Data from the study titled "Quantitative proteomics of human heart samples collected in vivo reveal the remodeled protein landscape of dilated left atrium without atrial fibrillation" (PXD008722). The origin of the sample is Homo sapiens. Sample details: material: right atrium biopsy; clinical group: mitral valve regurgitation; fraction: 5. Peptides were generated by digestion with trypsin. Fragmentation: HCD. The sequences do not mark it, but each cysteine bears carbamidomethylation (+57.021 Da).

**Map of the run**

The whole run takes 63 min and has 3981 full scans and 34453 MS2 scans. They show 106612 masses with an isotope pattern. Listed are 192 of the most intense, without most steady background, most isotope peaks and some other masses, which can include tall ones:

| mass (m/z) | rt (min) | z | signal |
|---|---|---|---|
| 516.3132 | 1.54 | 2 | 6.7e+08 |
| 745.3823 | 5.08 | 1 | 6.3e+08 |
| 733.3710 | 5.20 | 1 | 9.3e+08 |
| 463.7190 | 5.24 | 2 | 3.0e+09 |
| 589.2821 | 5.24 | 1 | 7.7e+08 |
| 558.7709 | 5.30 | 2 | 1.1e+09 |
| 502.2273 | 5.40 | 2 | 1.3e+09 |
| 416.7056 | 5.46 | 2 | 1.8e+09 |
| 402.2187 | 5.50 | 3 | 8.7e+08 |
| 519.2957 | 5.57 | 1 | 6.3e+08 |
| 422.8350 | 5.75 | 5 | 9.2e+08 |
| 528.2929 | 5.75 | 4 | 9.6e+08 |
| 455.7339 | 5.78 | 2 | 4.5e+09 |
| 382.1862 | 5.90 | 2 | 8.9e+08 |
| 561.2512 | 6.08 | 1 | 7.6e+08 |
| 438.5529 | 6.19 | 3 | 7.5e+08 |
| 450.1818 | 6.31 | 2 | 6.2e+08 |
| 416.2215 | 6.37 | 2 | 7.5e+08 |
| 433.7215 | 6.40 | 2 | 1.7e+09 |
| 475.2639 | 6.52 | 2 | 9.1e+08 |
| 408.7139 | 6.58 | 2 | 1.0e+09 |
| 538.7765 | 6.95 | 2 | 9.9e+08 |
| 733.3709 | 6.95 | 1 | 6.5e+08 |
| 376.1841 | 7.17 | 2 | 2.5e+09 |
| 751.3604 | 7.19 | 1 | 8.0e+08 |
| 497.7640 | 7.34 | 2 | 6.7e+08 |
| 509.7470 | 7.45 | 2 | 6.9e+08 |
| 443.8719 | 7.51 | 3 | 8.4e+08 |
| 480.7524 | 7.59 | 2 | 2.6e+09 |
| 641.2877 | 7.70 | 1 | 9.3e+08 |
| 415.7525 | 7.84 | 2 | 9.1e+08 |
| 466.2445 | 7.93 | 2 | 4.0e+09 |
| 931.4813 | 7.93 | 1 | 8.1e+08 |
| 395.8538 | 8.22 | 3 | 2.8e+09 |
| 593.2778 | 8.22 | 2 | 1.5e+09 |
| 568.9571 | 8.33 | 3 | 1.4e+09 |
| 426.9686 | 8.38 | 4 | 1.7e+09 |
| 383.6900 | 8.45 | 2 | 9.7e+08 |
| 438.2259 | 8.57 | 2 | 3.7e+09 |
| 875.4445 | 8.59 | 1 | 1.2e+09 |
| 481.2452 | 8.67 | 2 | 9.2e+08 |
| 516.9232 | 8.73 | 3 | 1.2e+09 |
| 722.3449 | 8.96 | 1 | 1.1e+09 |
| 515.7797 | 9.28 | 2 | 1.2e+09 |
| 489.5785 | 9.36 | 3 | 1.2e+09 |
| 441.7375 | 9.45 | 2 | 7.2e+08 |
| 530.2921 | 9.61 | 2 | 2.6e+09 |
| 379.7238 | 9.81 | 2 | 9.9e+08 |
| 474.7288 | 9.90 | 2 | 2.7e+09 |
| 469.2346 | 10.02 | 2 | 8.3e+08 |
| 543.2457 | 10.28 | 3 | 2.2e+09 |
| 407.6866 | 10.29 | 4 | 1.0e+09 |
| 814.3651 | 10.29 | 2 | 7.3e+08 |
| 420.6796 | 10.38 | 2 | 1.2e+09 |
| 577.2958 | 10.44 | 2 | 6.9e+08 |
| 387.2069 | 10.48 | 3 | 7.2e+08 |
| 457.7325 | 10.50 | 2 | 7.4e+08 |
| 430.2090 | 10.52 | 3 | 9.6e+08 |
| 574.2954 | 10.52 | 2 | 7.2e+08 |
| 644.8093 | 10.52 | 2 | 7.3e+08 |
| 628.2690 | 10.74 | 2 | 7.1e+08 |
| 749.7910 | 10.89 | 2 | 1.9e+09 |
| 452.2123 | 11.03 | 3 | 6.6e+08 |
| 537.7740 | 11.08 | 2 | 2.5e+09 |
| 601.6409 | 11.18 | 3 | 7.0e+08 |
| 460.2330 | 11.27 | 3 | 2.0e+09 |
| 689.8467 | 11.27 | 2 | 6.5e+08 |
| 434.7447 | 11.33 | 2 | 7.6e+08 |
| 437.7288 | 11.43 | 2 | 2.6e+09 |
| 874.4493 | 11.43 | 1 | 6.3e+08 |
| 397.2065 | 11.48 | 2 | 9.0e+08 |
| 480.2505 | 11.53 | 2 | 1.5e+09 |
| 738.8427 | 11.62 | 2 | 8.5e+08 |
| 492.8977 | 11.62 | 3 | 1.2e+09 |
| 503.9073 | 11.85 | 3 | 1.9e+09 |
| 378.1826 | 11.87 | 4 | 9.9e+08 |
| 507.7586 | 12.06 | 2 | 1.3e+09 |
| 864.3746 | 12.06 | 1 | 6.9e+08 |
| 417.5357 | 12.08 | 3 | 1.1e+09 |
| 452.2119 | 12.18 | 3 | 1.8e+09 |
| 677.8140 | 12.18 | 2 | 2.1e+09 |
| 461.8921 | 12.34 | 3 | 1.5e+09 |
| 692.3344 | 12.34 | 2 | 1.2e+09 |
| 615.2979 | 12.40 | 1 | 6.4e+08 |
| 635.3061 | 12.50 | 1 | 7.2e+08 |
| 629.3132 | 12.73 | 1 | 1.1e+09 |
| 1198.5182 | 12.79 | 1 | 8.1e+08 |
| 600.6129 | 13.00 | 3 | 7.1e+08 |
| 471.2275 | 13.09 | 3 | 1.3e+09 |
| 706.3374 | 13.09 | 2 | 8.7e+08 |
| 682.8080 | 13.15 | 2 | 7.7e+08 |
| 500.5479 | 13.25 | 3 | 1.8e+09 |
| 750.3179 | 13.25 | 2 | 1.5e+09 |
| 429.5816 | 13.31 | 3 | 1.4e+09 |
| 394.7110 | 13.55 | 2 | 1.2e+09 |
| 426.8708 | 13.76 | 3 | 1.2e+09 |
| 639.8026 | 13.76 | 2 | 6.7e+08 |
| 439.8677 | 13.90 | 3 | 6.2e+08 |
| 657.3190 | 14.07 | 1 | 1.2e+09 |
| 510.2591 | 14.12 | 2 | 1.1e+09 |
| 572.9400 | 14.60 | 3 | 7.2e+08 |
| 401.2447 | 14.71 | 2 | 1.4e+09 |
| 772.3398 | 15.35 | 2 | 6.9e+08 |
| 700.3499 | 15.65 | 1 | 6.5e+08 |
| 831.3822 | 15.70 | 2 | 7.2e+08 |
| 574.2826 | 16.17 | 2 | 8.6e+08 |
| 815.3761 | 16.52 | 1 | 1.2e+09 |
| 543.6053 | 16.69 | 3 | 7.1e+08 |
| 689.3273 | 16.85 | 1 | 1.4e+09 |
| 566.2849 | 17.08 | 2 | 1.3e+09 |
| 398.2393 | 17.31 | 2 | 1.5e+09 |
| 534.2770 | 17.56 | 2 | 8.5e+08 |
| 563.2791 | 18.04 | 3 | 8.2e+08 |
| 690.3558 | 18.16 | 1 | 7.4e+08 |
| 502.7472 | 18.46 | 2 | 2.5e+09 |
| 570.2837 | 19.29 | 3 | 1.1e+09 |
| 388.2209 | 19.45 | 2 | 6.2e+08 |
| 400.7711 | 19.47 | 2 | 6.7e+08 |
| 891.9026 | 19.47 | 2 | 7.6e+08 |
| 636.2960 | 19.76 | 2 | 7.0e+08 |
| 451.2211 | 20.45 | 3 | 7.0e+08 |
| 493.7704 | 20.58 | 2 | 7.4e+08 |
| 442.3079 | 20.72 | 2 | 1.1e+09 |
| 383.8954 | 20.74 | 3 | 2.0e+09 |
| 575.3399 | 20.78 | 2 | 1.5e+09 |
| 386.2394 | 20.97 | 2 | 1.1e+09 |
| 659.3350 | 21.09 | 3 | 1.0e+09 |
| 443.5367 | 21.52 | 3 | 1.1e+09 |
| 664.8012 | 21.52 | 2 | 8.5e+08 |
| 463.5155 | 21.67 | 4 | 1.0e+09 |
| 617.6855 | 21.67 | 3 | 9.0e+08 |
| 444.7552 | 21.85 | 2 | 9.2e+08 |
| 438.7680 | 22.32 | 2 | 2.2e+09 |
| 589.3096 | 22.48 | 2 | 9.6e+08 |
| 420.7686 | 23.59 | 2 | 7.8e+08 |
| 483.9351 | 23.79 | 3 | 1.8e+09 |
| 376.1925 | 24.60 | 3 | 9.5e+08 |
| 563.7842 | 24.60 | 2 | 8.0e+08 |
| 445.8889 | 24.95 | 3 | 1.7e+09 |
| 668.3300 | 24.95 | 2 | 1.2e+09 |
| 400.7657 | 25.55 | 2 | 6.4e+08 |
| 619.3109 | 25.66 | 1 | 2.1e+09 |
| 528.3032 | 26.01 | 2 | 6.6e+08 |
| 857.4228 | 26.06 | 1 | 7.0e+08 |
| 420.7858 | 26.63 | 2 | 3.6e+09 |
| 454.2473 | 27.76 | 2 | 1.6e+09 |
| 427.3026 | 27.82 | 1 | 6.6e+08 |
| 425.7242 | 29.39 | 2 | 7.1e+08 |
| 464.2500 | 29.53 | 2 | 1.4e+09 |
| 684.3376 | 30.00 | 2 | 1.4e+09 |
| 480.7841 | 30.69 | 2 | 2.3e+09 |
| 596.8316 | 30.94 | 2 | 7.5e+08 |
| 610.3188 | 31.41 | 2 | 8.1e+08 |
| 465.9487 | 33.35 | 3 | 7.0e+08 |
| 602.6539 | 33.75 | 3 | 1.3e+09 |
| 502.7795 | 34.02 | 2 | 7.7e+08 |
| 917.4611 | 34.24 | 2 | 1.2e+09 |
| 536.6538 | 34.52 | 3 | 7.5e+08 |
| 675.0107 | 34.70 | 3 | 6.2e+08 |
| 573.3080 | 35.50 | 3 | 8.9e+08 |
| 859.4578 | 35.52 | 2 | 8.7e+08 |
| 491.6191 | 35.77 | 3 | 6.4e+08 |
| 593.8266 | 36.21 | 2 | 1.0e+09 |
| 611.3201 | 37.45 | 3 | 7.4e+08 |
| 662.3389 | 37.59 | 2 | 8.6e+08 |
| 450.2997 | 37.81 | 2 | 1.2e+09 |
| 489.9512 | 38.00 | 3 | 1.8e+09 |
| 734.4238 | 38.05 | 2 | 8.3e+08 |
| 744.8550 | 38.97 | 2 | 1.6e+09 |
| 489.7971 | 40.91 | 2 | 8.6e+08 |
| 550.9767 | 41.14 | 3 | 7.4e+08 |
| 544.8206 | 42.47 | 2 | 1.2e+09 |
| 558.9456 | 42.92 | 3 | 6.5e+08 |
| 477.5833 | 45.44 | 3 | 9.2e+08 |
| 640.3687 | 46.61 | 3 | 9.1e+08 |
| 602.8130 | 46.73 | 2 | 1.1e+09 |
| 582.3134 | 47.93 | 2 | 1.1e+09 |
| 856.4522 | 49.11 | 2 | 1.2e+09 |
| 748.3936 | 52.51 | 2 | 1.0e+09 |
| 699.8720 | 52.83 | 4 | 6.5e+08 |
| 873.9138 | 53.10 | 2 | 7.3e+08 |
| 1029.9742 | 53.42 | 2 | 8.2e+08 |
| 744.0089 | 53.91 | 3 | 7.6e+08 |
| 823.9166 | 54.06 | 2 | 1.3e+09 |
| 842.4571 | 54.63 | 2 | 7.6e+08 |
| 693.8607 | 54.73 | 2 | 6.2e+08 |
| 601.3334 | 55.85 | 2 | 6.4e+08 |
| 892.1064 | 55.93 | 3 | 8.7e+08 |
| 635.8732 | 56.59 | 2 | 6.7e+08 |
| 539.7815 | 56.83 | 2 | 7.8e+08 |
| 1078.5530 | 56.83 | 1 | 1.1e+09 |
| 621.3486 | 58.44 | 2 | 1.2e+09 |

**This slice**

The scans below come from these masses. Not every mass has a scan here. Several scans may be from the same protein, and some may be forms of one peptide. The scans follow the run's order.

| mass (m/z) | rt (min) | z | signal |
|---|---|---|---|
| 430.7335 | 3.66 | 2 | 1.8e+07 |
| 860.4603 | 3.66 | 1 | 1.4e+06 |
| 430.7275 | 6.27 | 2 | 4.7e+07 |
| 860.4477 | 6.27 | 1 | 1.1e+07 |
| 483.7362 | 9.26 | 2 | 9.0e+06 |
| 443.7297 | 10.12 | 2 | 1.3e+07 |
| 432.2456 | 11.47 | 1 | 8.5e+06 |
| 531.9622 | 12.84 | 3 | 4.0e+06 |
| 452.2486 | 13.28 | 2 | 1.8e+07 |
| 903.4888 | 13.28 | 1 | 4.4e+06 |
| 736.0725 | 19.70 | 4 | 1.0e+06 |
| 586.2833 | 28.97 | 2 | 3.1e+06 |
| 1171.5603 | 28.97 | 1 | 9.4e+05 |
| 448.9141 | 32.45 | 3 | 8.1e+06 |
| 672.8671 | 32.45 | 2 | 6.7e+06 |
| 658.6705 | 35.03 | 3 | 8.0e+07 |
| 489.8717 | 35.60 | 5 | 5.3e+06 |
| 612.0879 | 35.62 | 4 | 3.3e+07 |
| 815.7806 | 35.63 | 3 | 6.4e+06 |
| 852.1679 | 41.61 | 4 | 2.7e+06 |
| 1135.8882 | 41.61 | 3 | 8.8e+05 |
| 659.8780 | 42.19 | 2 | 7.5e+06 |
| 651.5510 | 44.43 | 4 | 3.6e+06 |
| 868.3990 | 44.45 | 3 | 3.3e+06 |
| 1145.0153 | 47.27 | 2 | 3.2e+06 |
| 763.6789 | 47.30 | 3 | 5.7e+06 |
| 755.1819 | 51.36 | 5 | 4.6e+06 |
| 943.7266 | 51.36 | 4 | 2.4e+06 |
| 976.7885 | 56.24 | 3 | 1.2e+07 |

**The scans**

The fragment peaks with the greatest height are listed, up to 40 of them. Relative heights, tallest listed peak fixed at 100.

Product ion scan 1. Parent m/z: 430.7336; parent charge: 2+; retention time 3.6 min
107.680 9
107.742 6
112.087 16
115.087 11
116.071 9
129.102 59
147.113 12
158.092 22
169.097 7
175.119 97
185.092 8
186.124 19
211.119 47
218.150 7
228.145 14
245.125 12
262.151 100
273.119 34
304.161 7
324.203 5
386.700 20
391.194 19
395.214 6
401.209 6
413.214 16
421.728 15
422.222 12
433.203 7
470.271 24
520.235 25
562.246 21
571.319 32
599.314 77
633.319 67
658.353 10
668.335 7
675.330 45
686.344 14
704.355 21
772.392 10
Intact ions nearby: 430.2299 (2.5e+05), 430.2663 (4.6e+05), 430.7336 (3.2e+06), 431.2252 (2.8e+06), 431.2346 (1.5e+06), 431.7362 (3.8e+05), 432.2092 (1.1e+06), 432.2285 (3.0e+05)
Peak identities: imm. R-17 at 112.087, y1-17 at 158.092, y1 at 175.119, b2-17 at 211.119, b2 at 228.145, y2-17 at 245.125, y2 at 262.151, b3-17 at 324.203, y6-17(2+) at 386.700, y3 at 391.194, y6(2+) at 395.214, parent-18(2+) at 421.728, parent-17(2+) at 422.222, b4 at 470.271, y4 at 520.235, a5 at 571.319, b5 at 599.314, y5 at 633.319, a6 at 658.353, b6-18 at 668.335, b6 at 686.344, y6-17 at 772.392
Leading candidate: ARLEESR (confident)
Protein: Spectrin beta chain, non-erythrocytic 1 (SPTBN1, Q01082) (or a close relative)

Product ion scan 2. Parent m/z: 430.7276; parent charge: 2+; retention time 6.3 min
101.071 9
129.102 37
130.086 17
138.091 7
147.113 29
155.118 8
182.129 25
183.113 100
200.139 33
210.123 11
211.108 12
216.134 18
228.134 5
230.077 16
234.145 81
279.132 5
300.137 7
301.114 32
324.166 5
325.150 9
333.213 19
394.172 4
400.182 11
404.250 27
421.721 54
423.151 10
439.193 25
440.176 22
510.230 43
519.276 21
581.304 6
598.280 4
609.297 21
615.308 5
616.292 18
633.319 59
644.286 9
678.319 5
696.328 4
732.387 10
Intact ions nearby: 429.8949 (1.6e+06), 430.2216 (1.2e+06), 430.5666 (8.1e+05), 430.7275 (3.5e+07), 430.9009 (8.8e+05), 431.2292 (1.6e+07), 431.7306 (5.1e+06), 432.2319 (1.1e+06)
Peak identities: a1 at 101.071, y1-18 at 129.102, y1-17 at 130.086, y1 at 147.113, a2 at 200.139, b2-18 at 210.123, b2-17 at 211.108, y2-18 at 216.134, b2 at 228.134, internal-ND at 230.077, y2 at 234.145, internal-NDA at 301.114, b3-18 at 324.166, b3-17 at 325.150, y3 at 333.213, internal-VNDA at 400.182, y4 at 404.250, parent-18(2+) at 421.721, b4-18 at 439.193, b4-17 at 440.176, b5-18 at 510.230, y5 at 519.276, b6-18 at 609.297, y6-18 at 615.308, y6-17 at 616.292, y6 at 633.319, b7-18 at 696.328, y7 at 732.387
Leading candidate: QVNDAVSK (confident)
Protein: Succinate-semialdehyde dehydrogenase, mitochondrial (ALDH5A1, P51649)

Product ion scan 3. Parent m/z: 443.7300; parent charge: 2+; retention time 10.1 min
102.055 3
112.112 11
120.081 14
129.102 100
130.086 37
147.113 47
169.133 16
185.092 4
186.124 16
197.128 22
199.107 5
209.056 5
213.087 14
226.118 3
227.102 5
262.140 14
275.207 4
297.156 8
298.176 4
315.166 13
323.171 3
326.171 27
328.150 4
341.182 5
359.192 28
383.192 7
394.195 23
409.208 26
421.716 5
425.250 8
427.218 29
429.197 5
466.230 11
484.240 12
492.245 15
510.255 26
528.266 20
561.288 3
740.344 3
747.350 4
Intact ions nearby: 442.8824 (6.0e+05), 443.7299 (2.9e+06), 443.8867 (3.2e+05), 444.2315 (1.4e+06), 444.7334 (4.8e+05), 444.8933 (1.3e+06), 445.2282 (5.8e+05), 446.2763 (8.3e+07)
Peak identities: imm. E at 102.055, y1-18 at 129.102, y1-17 at 130.086, y1 at 147.113, b2-18 at 197.128, y2 at 262.140, y6-17(2+) at 328.150, y3-18 at 341.182, y3 at 359.192, internal-LSEP at 427.218, b5-18 at 510.255, b5 at 528.266, b7 at 740.344
Leading candidate: TLSEPPDK (possible)
Protein: Zinc finger and BTB domain-containing protein 22 (ZBTB22, O15209), if the peptide is right

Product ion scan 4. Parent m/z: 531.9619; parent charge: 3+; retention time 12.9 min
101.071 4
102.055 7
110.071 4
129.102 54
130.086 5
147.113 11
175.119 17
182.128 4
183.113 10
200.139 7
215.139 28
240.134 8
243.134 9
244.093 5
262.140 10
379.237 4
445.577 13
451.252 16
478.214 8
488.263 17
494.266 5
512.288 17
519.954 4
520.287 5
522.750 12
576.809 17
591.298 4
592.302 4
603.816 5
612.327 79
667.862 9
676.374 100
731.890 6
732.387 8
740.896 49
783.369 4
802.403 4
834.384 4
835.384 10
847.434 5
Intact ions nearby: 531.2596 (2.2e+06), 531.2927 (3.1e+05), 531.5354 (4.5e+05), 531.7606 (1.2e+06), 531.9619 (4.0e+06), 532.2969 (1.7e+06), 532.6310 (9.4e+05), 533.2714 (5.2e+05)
Peak identities: imm. E at 102.055, imm. H at 110.071, y1 at 175.119, internal-KA at 200.139, a2 at 215.139, b2 at 243.134, y6(2+) at 379.237, y11(3+) at 451.252, y12(3+) at 494.266, y8(2+) at 512.288, y9(2+) at 576.809, y10-17(2+) at 603.816, y10(2+) at 612.327, y11-17(2+) at 667.862, y11(2+) at 676.374, y12-18(2+) at 731.890, y12-17(2+) at 732.387, y12(2+) at 740.896
Leading candidate: LEKAEHERELALR (confident)
Protein: Spectrin beta chain, non-erythrocytic 1 (SPTBN1, Q01082) (or a close relative)

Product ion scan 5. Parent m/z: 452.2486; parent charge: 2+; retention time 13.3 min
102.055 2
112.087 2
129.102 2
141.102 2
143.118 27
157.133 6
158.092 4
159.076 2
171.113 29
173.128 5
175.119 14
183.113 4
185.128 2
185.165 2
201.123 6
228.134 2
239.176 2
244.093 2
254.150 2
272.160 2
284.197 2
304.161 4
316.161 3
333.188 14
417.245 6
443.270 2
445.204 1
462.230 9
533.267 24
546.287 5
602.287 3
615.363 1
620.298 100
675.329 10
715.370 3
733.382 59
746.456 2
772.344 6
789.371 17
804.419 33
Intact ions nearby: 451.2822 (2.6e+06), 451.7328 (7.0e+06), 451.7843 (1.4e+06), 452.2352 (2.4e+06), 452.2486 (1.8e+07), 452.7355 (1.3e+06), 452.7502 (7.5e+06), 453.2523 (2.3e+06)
Peak identities: imm. E at 102.055, imm. R-17 at 112.087, a2 at 143.118, internal-AI-28 at 157.133, y1-17 at 158.092, internal-SA at 159.076, b2 at 171.113, internal-IS-28 at 173.128, y1 at 175.119, internal-IS-18 at 183.113, internal-AI at 185.128, internal-IS at 201.123, internal-AIS-18 at 254.150, internal-AIS at 272.160, b3 at 284.197, y3-17 at 316.161, y3 at 333.188, y4-17 at 445.204, y4 at 462.230, y5 at 533.267, y6-18 at 602.287, y6 at 620.298, y7-18 at 715.370, y7 at 733.382, y8 at 804.419
Leading candidate: VAISAEGTR (confident)
Protein: Obscurin (OBSCN, Q5VST9)

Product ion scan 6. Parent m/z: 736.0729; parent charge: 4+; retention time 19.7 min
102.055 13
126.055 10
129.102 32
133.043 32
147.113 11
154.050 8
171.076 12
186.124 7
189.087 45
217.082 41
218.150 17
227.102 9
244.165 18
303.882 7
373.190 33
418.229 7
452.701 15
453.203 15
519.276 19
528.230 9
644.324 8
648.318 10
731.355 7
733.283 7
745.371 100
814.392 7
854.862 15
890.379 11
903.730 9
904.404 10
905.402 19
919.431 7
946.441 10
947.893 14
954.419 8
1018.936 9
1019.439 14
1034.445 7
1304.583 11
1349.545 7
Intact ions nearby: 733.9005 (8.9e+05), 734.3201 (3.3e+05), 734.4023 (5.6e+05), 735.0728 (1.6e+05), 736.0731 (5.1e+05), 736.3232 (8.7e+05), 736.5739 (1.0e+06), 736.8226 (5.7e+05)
Peak identities: imm. E at 102.055, y1-18 at 129.102, imm. C(cam) at 133.043, y1 at 147.113, internal-GK at 186.124, a2 at 189.087, b2 at 217.082, y2 at 218.150, internal-PE at 227.102, y7(2+) at 373.190, y4 at 418.229, y8(2+) at 453.203, y5 at 519.276, internal-PETAE at 528.230, b6 at 644.324, y6 at 648.318, b7 at 731.355, y7 at 745.371, b8-18 at 814.392, y15(2+) at 854.862, y16(2+) at 890.379, y8 at 905.402, b9 at 919.431, y17(2+) at 947.893, b18(2+) at 954.419, b19(2+) at 1018.936, b19(2+) M+1 at 1019.439, y9 at 1034.445, b13 at 1304.583, y12 at 1349.545
Leading candidate: SEEGKLSTSQDAACKDAEECPETAEAK (confident)
Protein: Serine/threonine-protein phosphatase 6 regulatory subunit 3 (PPP6R3, Q5H9R7)

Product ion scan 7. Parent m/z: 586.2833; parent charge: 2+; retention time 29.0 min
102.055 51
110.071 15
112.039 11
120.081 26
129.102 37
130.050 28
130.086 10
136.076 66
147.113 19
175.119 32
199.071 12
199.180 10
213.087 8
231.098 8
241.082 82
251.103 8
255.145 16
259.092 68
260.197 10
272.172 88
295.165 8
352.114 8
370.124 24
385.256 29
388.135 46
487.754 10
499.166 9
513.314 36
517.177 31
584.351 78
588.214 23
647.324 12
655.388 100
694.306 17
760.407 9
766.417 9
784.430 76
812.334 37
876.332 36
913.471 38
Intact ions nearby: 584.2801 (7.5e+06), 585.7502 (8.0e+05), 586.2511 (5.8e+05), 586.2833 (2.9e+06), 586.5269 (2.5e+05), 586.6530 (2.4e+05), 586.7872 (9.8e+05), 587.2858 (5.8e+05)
Peak identities: a1 at 102.055, b1 at 130.050, y1 at 175.119, a2 at 231.098, b2-18 at 241.082, y2-17 at 255.145, b2 at 259.092, y2 at 272.172, b3-18 at 370.124, y3 at 385.256, b3 at 388.135, b4-18 at 499.166, y4 at 513.314, b4 at 517.177, y5 at 584.351, b5 at 588.214, y6 at 655.388, y7-18 at 766.417, y7 at 784.430, y8 at 913.471
Leading candidate: (ac)-SEEEAAQIPR (confident)
Protein: Perilipin-5 (PLIN5, Q00G26)

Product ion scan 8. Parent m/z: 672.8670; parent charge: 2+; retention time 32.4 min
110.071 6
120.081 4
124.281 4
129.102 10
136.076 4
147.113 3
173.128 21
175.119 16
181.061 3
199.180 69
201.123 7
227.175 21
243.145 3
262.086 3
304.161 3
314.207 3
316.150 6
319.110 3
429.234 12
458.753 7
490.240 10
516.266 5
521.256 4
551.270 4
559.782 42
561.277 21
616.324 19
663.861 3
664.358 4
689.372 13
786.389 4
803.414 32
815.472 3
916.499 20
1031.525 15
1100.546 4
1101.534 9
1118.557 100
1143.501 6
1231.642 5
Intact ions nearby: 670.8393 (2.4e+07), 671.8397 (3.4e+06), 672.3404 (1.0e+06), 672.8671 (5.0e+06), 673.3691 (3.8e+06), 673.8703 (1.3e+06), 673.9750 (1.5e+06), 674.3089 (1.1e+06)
Peak identities: internal-IS-28 at 173.128, y1 at 175.119, a2 at 199.180, internal-IS at 201.123, b2 at 227.175, internal-NK at 243.145, y2 at 304.161, b3 at 314.207, internal-ISD at 316.150, b4 at 429.234, y7(2+) at 458.753, y3 at 490.240, y8(2+) at 516.266, y9-17(2+) at 551.270, y9(2+) at 559.782, y4 at 561.277, y10(2+) at 616.324, parent-18(2+) at 663.861, parent-17(2+) at 664.358, y5 at 689.372, y6-17 at 786.389, y6 at 803.414, y7 at 916.499, y8 at 1031.525, y9-18 at 1100.546, y9-17 at 1101.534, y9 at 1118.557, y10 at 1231.642
Leading candidate: LISDINKAWER (confident)
Protein: Spectrin beta chain, non-erythrocytic 1 (SPTBN1, Q01082) (or a close relative)

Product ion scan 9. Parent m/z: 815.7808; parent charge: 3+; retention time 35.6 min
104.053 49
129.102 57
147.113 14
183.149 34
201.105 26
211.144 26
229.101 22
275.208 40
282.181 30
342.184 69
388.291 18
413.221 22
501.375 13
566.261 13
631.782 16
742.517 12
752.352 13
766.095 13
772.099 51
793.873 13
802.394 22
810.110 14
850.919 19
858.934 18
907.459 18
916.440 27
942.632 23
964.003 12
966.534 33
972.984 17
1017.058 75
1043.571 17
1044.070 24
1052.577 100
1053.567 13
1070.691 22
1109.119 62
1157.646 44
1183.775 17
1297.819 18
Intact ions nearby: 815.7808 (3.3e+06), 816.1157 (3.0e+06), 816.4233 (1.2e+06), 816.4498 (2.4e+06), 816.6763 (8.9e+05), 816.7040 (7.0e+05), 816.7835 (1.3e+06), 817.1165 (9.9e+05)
Peak identities: imm. M at 104.053, y1-18 at 129.102, y1 at 147.113, internal-PL-28 at 183.149, a2 at 201.105, internal-PL at 211.144, b2 at 229.101, y2 at 275.208, internal-PLA at 282.181, b3 at 342.184, y3 at 388.291, b4 at 413.221, y4 at 501.375, b12(2+) at 631.782, y6 at 742.517, b14(2+) at 752.352, y21(3+) at 772.099, b15-18(2+) at 793.873, parent-17(3+) at 810.110, b17(2+) at 916.440, y8 at 942.632, y17(2+) at 966.534, b18(2+) at 972.984, y18(2+) at 1017.058, y19-18(2+) at 1043.571, y19-17(2+) at 1044.070, y19(2+) at 1052.577, y9 at 1070.691, y20(2+) at 1109.119, y21(2+) at 1157.646, y10 at 1183.775, y11 at 1297.819
Leading candidate: MPLATSTDHGHNLQTVQLLIKK (confident)
Protein: Spectrin beta chain, non-erythrocytic 1 (SPTBN1, Q01082)

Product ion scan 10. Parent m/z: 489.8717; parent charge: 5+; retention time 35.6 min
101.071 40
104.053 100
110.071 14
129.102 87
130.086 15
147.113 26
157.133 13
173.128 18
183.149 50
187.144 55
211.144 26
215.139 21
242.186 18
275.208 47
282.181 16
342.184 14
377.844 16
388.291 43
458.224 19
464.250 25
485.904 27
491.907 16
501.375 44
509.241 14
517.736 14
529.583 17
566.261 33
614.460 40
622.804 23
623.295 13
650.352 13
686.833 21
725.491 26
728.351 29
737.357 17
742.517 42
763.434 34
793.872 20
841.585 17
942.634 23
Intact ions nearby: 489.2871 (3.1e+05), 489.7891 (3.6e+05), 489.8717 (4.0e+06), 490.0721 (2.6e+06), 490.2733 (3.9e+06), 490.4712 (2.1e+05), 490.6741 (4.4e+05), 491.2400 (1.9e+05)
Same neutral mass as scan 9, in a different charge state and at about the same time. Recurring here: scan 9's b3, y1, y2, y3, y4, y6 and y8.
Peak identities: imm. Q at 101.071, imm. M at 104.053, imm. H at 110.071, y1-18 at 129.102, y1-17 at 130.086, y1 at 147.113, internal-PL-28 at 183.149, internal-PL at 211.144, internal-IK at 242.186, y2 at 275.208, internal-PLA at 282.181, b3 at 342.184, y3 at 388.291, y4 at 501.375, y5 at 614.460, y6-17 at 725.491, y6 at 742.517, b15-18(2+) at 793.872, y7 at 841.585, y8 at 942.634
Leading candidate: MPLATSTDHGHNLQTVQLLIKK (probable)
Protein: Spectrin beta chain, non-erythrocytic 1 (SPTBN1, Q01082)

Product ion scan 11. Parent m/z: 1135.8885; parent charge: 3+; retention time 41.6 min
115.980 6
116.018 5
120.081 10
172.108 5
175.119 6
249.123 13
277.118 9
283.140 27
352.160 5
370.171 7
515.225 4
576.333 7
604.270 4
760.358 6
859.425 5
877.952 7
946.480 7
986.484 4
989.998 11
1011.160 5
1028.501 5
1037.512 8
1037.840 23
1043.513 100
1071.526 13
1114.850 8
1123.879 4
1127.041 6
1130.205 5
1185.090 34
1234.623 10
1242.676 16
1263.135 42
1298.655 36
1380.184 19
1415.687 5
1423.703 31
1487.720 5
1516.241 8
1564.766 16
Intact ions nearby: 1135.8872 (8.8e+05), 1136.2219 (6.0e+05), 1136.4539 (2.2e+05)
Peak identities: imm. F at 120.081, y1 at 175.119, a2 at 249.123, b2 at 277.118, internal-PGQ at 283.140, internal-PGQS at 370.171, y10(2+) at 576.333, internal-PGQSYA at 604.270, y15(2+) at 877.952, y16(2+) at 946.480, y17(2+) at 989.998, y27(3+) at 1011.160, y28(3+) at 1043.513, y18(2+) at 1071.526, y19-17(2+) at 1127.041, y20(2+) at 1185.090, y21(2+) at 1234.623, y22(2+) at 1263.135, y23(2+) at 1298.655, y24(2+) at 1380.184, y25(2+) at 1423.703, y26(2+) at 1487.720, y27(2+) at 1516.241, y28(2+) at 1564.766
Leading candidate: FEPGQSYAGVVQYSHSQMQEHVSLRSPSIR as its M+1 isotope (confident)
Protein: Collagen alpha-1(VI) chain (COL6A1, P12109)

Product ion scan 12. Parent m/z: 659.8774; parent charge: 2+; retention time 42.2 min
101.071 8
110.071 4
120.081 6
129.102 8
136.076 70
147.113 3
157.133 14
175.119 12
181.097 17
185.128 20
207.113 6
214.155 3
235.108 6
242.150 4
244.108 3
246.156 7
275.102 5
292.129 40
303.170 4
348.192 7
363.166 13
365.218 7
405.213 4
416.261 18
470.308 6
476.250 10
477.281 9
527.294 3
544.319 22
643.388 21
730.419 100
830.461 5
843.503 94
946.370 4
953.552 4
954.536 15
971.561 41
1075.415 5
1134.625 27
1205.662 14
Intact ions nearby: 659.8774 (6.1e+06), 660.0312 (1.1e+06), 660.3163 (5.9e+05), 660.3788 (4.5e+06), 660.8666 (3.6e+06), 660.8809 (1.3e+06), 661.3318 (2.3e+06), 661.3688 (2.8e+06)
Peak identities: imm. Q at 101.071, imm. Y at 136.076, a2 at 157.133, y1 at 175.119, b2 at 185.128, internal-AY-28 at 207.113, internal-QL-28 at 214.155, internal-AY at 235.108, internal-QL at 242.150, y2 at 246.156, internal-YQ at 292.129, b3 at 348.192, internal-AYQ at 363.166, internal-YQL at 405.213, y4 at 416.261, b4 at 476.250, y9-18(2+) at 477.281, y5-17 at 527.294, y5 at 544.319, y6 at 643.388, y7 at 730.419, y8 at 843.503, y9-18 at 953.552, y9-17 at 954.536, y9 at 971.561, y10 at 1134.625, y11 at 1205.662
Leading candidate: IAYQLSVQGLAR (confident)
Protein: Obscurin (OBSCN, Q5VST9)

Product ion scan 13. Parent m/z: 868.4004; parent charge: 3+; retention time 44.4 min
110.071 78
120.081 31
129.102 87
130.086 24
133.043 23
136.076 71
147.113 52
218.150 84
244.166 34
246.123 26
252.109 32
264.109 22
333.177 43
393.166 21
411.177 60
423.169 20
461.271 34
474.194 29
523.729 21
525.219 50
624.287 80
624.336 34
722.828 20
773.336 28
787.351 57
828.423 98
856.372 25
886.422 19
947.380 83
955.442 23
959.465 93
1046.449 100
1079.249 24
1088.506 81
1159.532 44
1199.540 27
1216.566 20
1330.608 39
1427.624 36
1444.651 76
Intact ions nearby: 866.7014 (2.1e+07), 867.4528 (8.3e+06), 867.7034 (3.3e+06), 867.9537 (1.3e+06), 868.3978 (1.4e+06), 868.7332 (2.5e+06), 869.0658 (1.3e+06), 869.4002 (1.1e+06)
Peak identities: imm. H at 110.071, imm. F at 120.081, y1-18 at 129.102, y1-17 at 130.086, imm. C(cam) at 133.043, imm. Y at 136.076, y1 at 147.113, y2 at 218.150, a2 at 246.123, internal-HN at 252.109, y3 at 333.177, b3-18 at 393.166, b3 at 411.177, internal-VYC at 423.169, y4 at 461.271, b7(2+) at 474.194, b8(2+) at 523.729, b4 at 525.219, b5 at 624.287, y5 at 624.336, y12(2+) at 722.828, b6 at 787.351, y7 at 828.423, b7 at 947.380, y8 at 959.465, b8 at 1046.449, y9 at 1088.506, b9 at 1159.532, y10-17 at 1199.540, y10 at 1216.566, y11 at 1330.608, y12-17 at 1427.624, y12 at 1444.651
Leading candidate: SWHNVYCVINNQEMGFYKDAK (confident)
Protein: Spectrin beta chain, non-erythrocytic 1 (SPTBN1, Q01082)

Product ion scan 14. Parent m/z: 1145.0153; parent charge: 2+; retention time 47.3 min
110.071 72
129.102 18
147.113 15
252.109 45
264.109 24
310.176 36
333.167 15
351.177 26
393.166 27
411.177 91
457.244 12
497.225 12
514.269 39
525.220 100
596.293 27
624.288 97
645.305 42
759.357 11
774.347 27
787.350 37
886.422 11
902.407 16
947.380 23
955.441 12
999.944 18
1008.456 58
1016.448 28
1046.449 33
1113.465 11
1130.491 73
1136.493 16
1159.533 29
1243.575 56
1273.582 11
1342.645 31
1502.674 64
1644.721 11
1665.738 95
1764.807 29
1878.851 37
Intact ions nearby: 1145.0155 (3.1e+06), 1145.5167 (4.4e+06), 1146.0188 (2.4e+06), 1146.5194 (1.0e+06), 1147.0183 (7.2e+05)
Against scan 13, this peptide measures about 314.16 Da lighter. The peaks in common include scan 13's b3, b4, b5, b6, b7, b8, b9 and y1. Moved by the same mass: scan 13's y5 to 310.176 (y2 here), y7 to 514.269 (y4 here), y8 to 645.305 (y5 here), y9 to 774.347 (y6 here), y10 to 902.407 (y7 here).
Peak identities: imm. H at 110.071, y1-18 at 129.102, y1 at 147.113, internal-HN at 252.109, y2 at 310.176, internal-HNV at 351.177, b3-18 at 393.166, b3 at 411.177, y3 at 457.244, a4 at 497.225, y4 at 514.269, b4 at 525.220, a5 at 596.293, b5 at 624.288, y5 at 645.305, a6 at 759.357, y6 at 774.347, b6 at 787.350, y7 at 902.407, b7 at 947.380, y16-17(2+) at 999.944, y16(2+) at 1008.456, y8 at 1016.448, b8 at 1046.449, y9-17 at 1113.465, y9 at 1130.491, parent-17(2+) at 1136.493, b9 at 1159.533, y10 at 1243.575, b10 at 1273.582, y11 at 1342.645, y12 at 1502.674, b13 at 1644.721, y13 at 1665.738, y14 at 1764.807, y15 at 1878.851
Leading candidate: SWHNVYCVINNQEMGFYK (confident)
Protein: Spectrin beta chain, non-erythrocytic 1 (SPTBN1, Q01082)

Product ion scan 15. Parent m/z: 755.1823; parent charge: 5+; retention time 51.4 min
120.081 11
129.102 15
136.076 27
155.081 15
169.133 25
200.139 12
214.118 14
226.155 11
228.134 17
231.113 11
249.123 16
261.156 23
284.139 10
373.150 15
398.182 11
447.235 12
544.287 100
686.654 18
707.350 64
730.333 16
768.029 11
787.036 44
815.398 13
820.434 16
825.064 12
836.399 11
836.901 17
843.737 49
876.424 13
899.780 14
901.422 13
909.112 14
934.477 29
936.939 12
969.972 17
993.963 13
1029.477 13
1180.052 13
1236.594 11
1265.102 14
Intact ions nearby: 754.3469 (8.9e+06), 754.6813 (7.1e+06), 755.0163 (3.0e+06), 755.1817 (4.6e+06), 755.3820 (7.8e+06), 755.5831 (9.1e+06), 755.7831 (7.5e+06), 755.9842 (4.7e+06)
Peak identities: y1-18 at 129.102, imm. Y at 136.076, internal-GP at 155.081, a2 at 169.133, internal-LN-28 at 200.139, internal-LN at 228.134, y2 at 261.156, internal-PW at 284.139, internal-PWN at 398.182, y3 at 447.235, y4 at 544.287, b17(3+) at 686.654, y5 at 707.350, b18(3+) at 730.333, b19(3+) at 768.029, b20(3+) at 787.036, y6 at 820.434, b22(3+) at 843.737, b24(3+) at 909.112, y7 at 934.477, b17(2+) at 1029.477, b20(2+) at 1180.052, b21(2+) at 1236.594, b22(2+) at 1265.102
Leading candidate: VPLKHEYIEDVGECHNHMIGIGPVLNIYPWNK (probable)
Protein: Trimethyllysine dioxygenase, mitochondrial (TMLHE, Q9NVH6)

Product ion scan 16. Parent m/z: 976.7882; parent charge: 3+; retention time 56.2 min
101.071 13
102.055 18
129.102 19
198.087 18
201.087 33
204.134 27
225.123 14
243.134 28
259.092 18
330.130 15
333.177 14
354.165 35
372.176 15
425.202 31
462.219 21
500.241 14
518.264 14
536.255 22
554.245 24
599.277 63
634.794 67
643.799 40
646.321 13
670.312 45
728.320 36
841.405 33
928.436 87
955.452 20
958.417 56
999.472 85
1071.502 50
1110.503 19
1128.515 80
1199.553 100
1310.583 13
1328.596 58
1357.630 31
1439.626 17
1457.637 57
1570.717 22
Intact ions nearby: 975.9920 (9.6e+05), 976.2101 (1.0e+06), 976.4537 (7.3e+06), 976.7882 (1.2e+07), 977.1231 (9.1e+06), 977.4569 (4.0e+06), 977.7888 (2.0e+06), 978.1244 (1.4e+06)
Peak identities: nothing assigned
Leading candidate: no reliable match

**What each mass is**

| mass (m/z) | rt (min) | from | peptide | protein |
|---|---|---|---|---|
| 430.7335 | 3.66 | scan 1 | ARLEESR | SPTBN1 (or a close relative) |
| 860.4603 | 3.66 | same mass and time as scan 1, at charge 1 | ARLEESR | SPTBN1 (or a close relative) |
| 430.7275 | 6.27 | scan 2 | QVNDAVSK | ALDH5A1 |
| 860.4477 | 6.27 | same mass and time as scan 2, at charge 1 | QVNDAVSK | ALDH5A1 |
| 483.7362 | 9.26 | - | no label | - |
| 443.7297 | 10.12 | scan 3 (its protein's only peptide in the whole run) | TLSEPPDK (uncertain) | ZBTB22, if the peptide is right (rests on one peptide) |
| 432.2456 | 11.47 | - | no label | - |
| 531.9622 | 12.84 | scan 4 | LEKAEHERELALR | SPTBN1 (or a close relative) |
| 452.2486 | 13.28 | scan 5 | VAISAEGTR | OBSCN |
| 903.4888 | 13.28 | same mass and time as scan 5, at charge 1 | VAISAEGTR | OBSCN |
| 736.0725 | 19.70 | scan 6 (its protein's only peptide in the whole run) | SEEGKLSTSQDAACKDAEECPETAEAK | PPP6R3 (rests on one peptide) |
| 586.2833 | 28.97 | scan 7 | (ac)-SEEEAAQIPR | PLIN5 |
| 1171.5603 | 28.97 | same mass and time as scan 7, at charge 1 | (ac)-SEEEAAQIPR | PLIN5 |
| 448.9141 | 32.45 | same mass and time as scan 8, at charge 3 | LISDINKAWER | SPTBN1 (or a close relative) |
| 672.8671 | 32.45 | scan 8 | LISDINKAWER | SPTBN1 (or a close relative) |
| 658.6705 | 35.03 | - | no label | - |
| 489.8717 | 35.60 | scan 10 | MPLATSTDHGHNLQTVQLLIKK | SPTBN1 |
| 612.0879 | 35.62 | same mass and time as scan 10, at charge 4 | MPLATSTDHGHNLQTVQLLIKK | SPTBN1 |
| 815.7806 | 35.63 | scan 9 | MPLATSTDHGHNLQTVQLLIKK | SPTBN1 |
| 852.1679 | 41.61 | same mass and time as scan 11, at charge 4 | FEPGQSYAGVVQYSHSQMQEHVSLRSPSIR as its M+1 isotope | COL6A1 |
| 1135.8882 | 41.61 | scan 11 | FEPGQSYAGVVQYSHSQMQEHVSLRSPSIR as its M+1 isotope | COL6A1 |
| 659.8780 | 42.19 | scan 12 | IAYQLSVQGLAR | OBSCN |
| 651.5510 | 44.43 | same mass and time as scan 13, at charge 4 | SWHNVYCVINNQEMGFYKDAK | SPTBN1 |
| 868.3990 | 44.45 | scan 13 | SWHNVYCVINNQEMGFYKDAK | SPTBN1 |
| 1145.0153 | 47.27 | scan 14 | SWHNVYCVINNQEMGFYK | SPTBN1 |
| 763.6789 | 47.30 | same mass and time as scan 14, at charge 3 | SWHNVYCVINNQEMGFYK | SPTBN1 |
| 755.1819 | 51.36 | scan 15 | VPLKHEYIEDVGECHNHMIGIGPVLNIYPWNK | TMLHE |
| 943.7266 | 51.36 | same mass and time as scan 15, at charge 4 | VPLKHEYIEDVGECHNHMIGIGPVLNIYPWNK | TMLHE |
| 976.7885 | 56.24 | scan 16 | no label | - |

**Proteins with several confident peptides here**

- Scans 1, 4, 8, 9, 10, 13 and 14: 6 peptides of Spectrin beta chain, non-erythrocytic 1 (SPTBN1, Q01082). These scans cover residues 388-411, 632-638, 1505-1526 and 2221-2241 of its 2364 residues. 3 of the peptides could also come from a close relative.
- Scans 5 and 12: 2 peptides of Obscurin (OBSCN, Q5VST9). These scans cover residues 466-474 and 785-796 of its 7968 residues.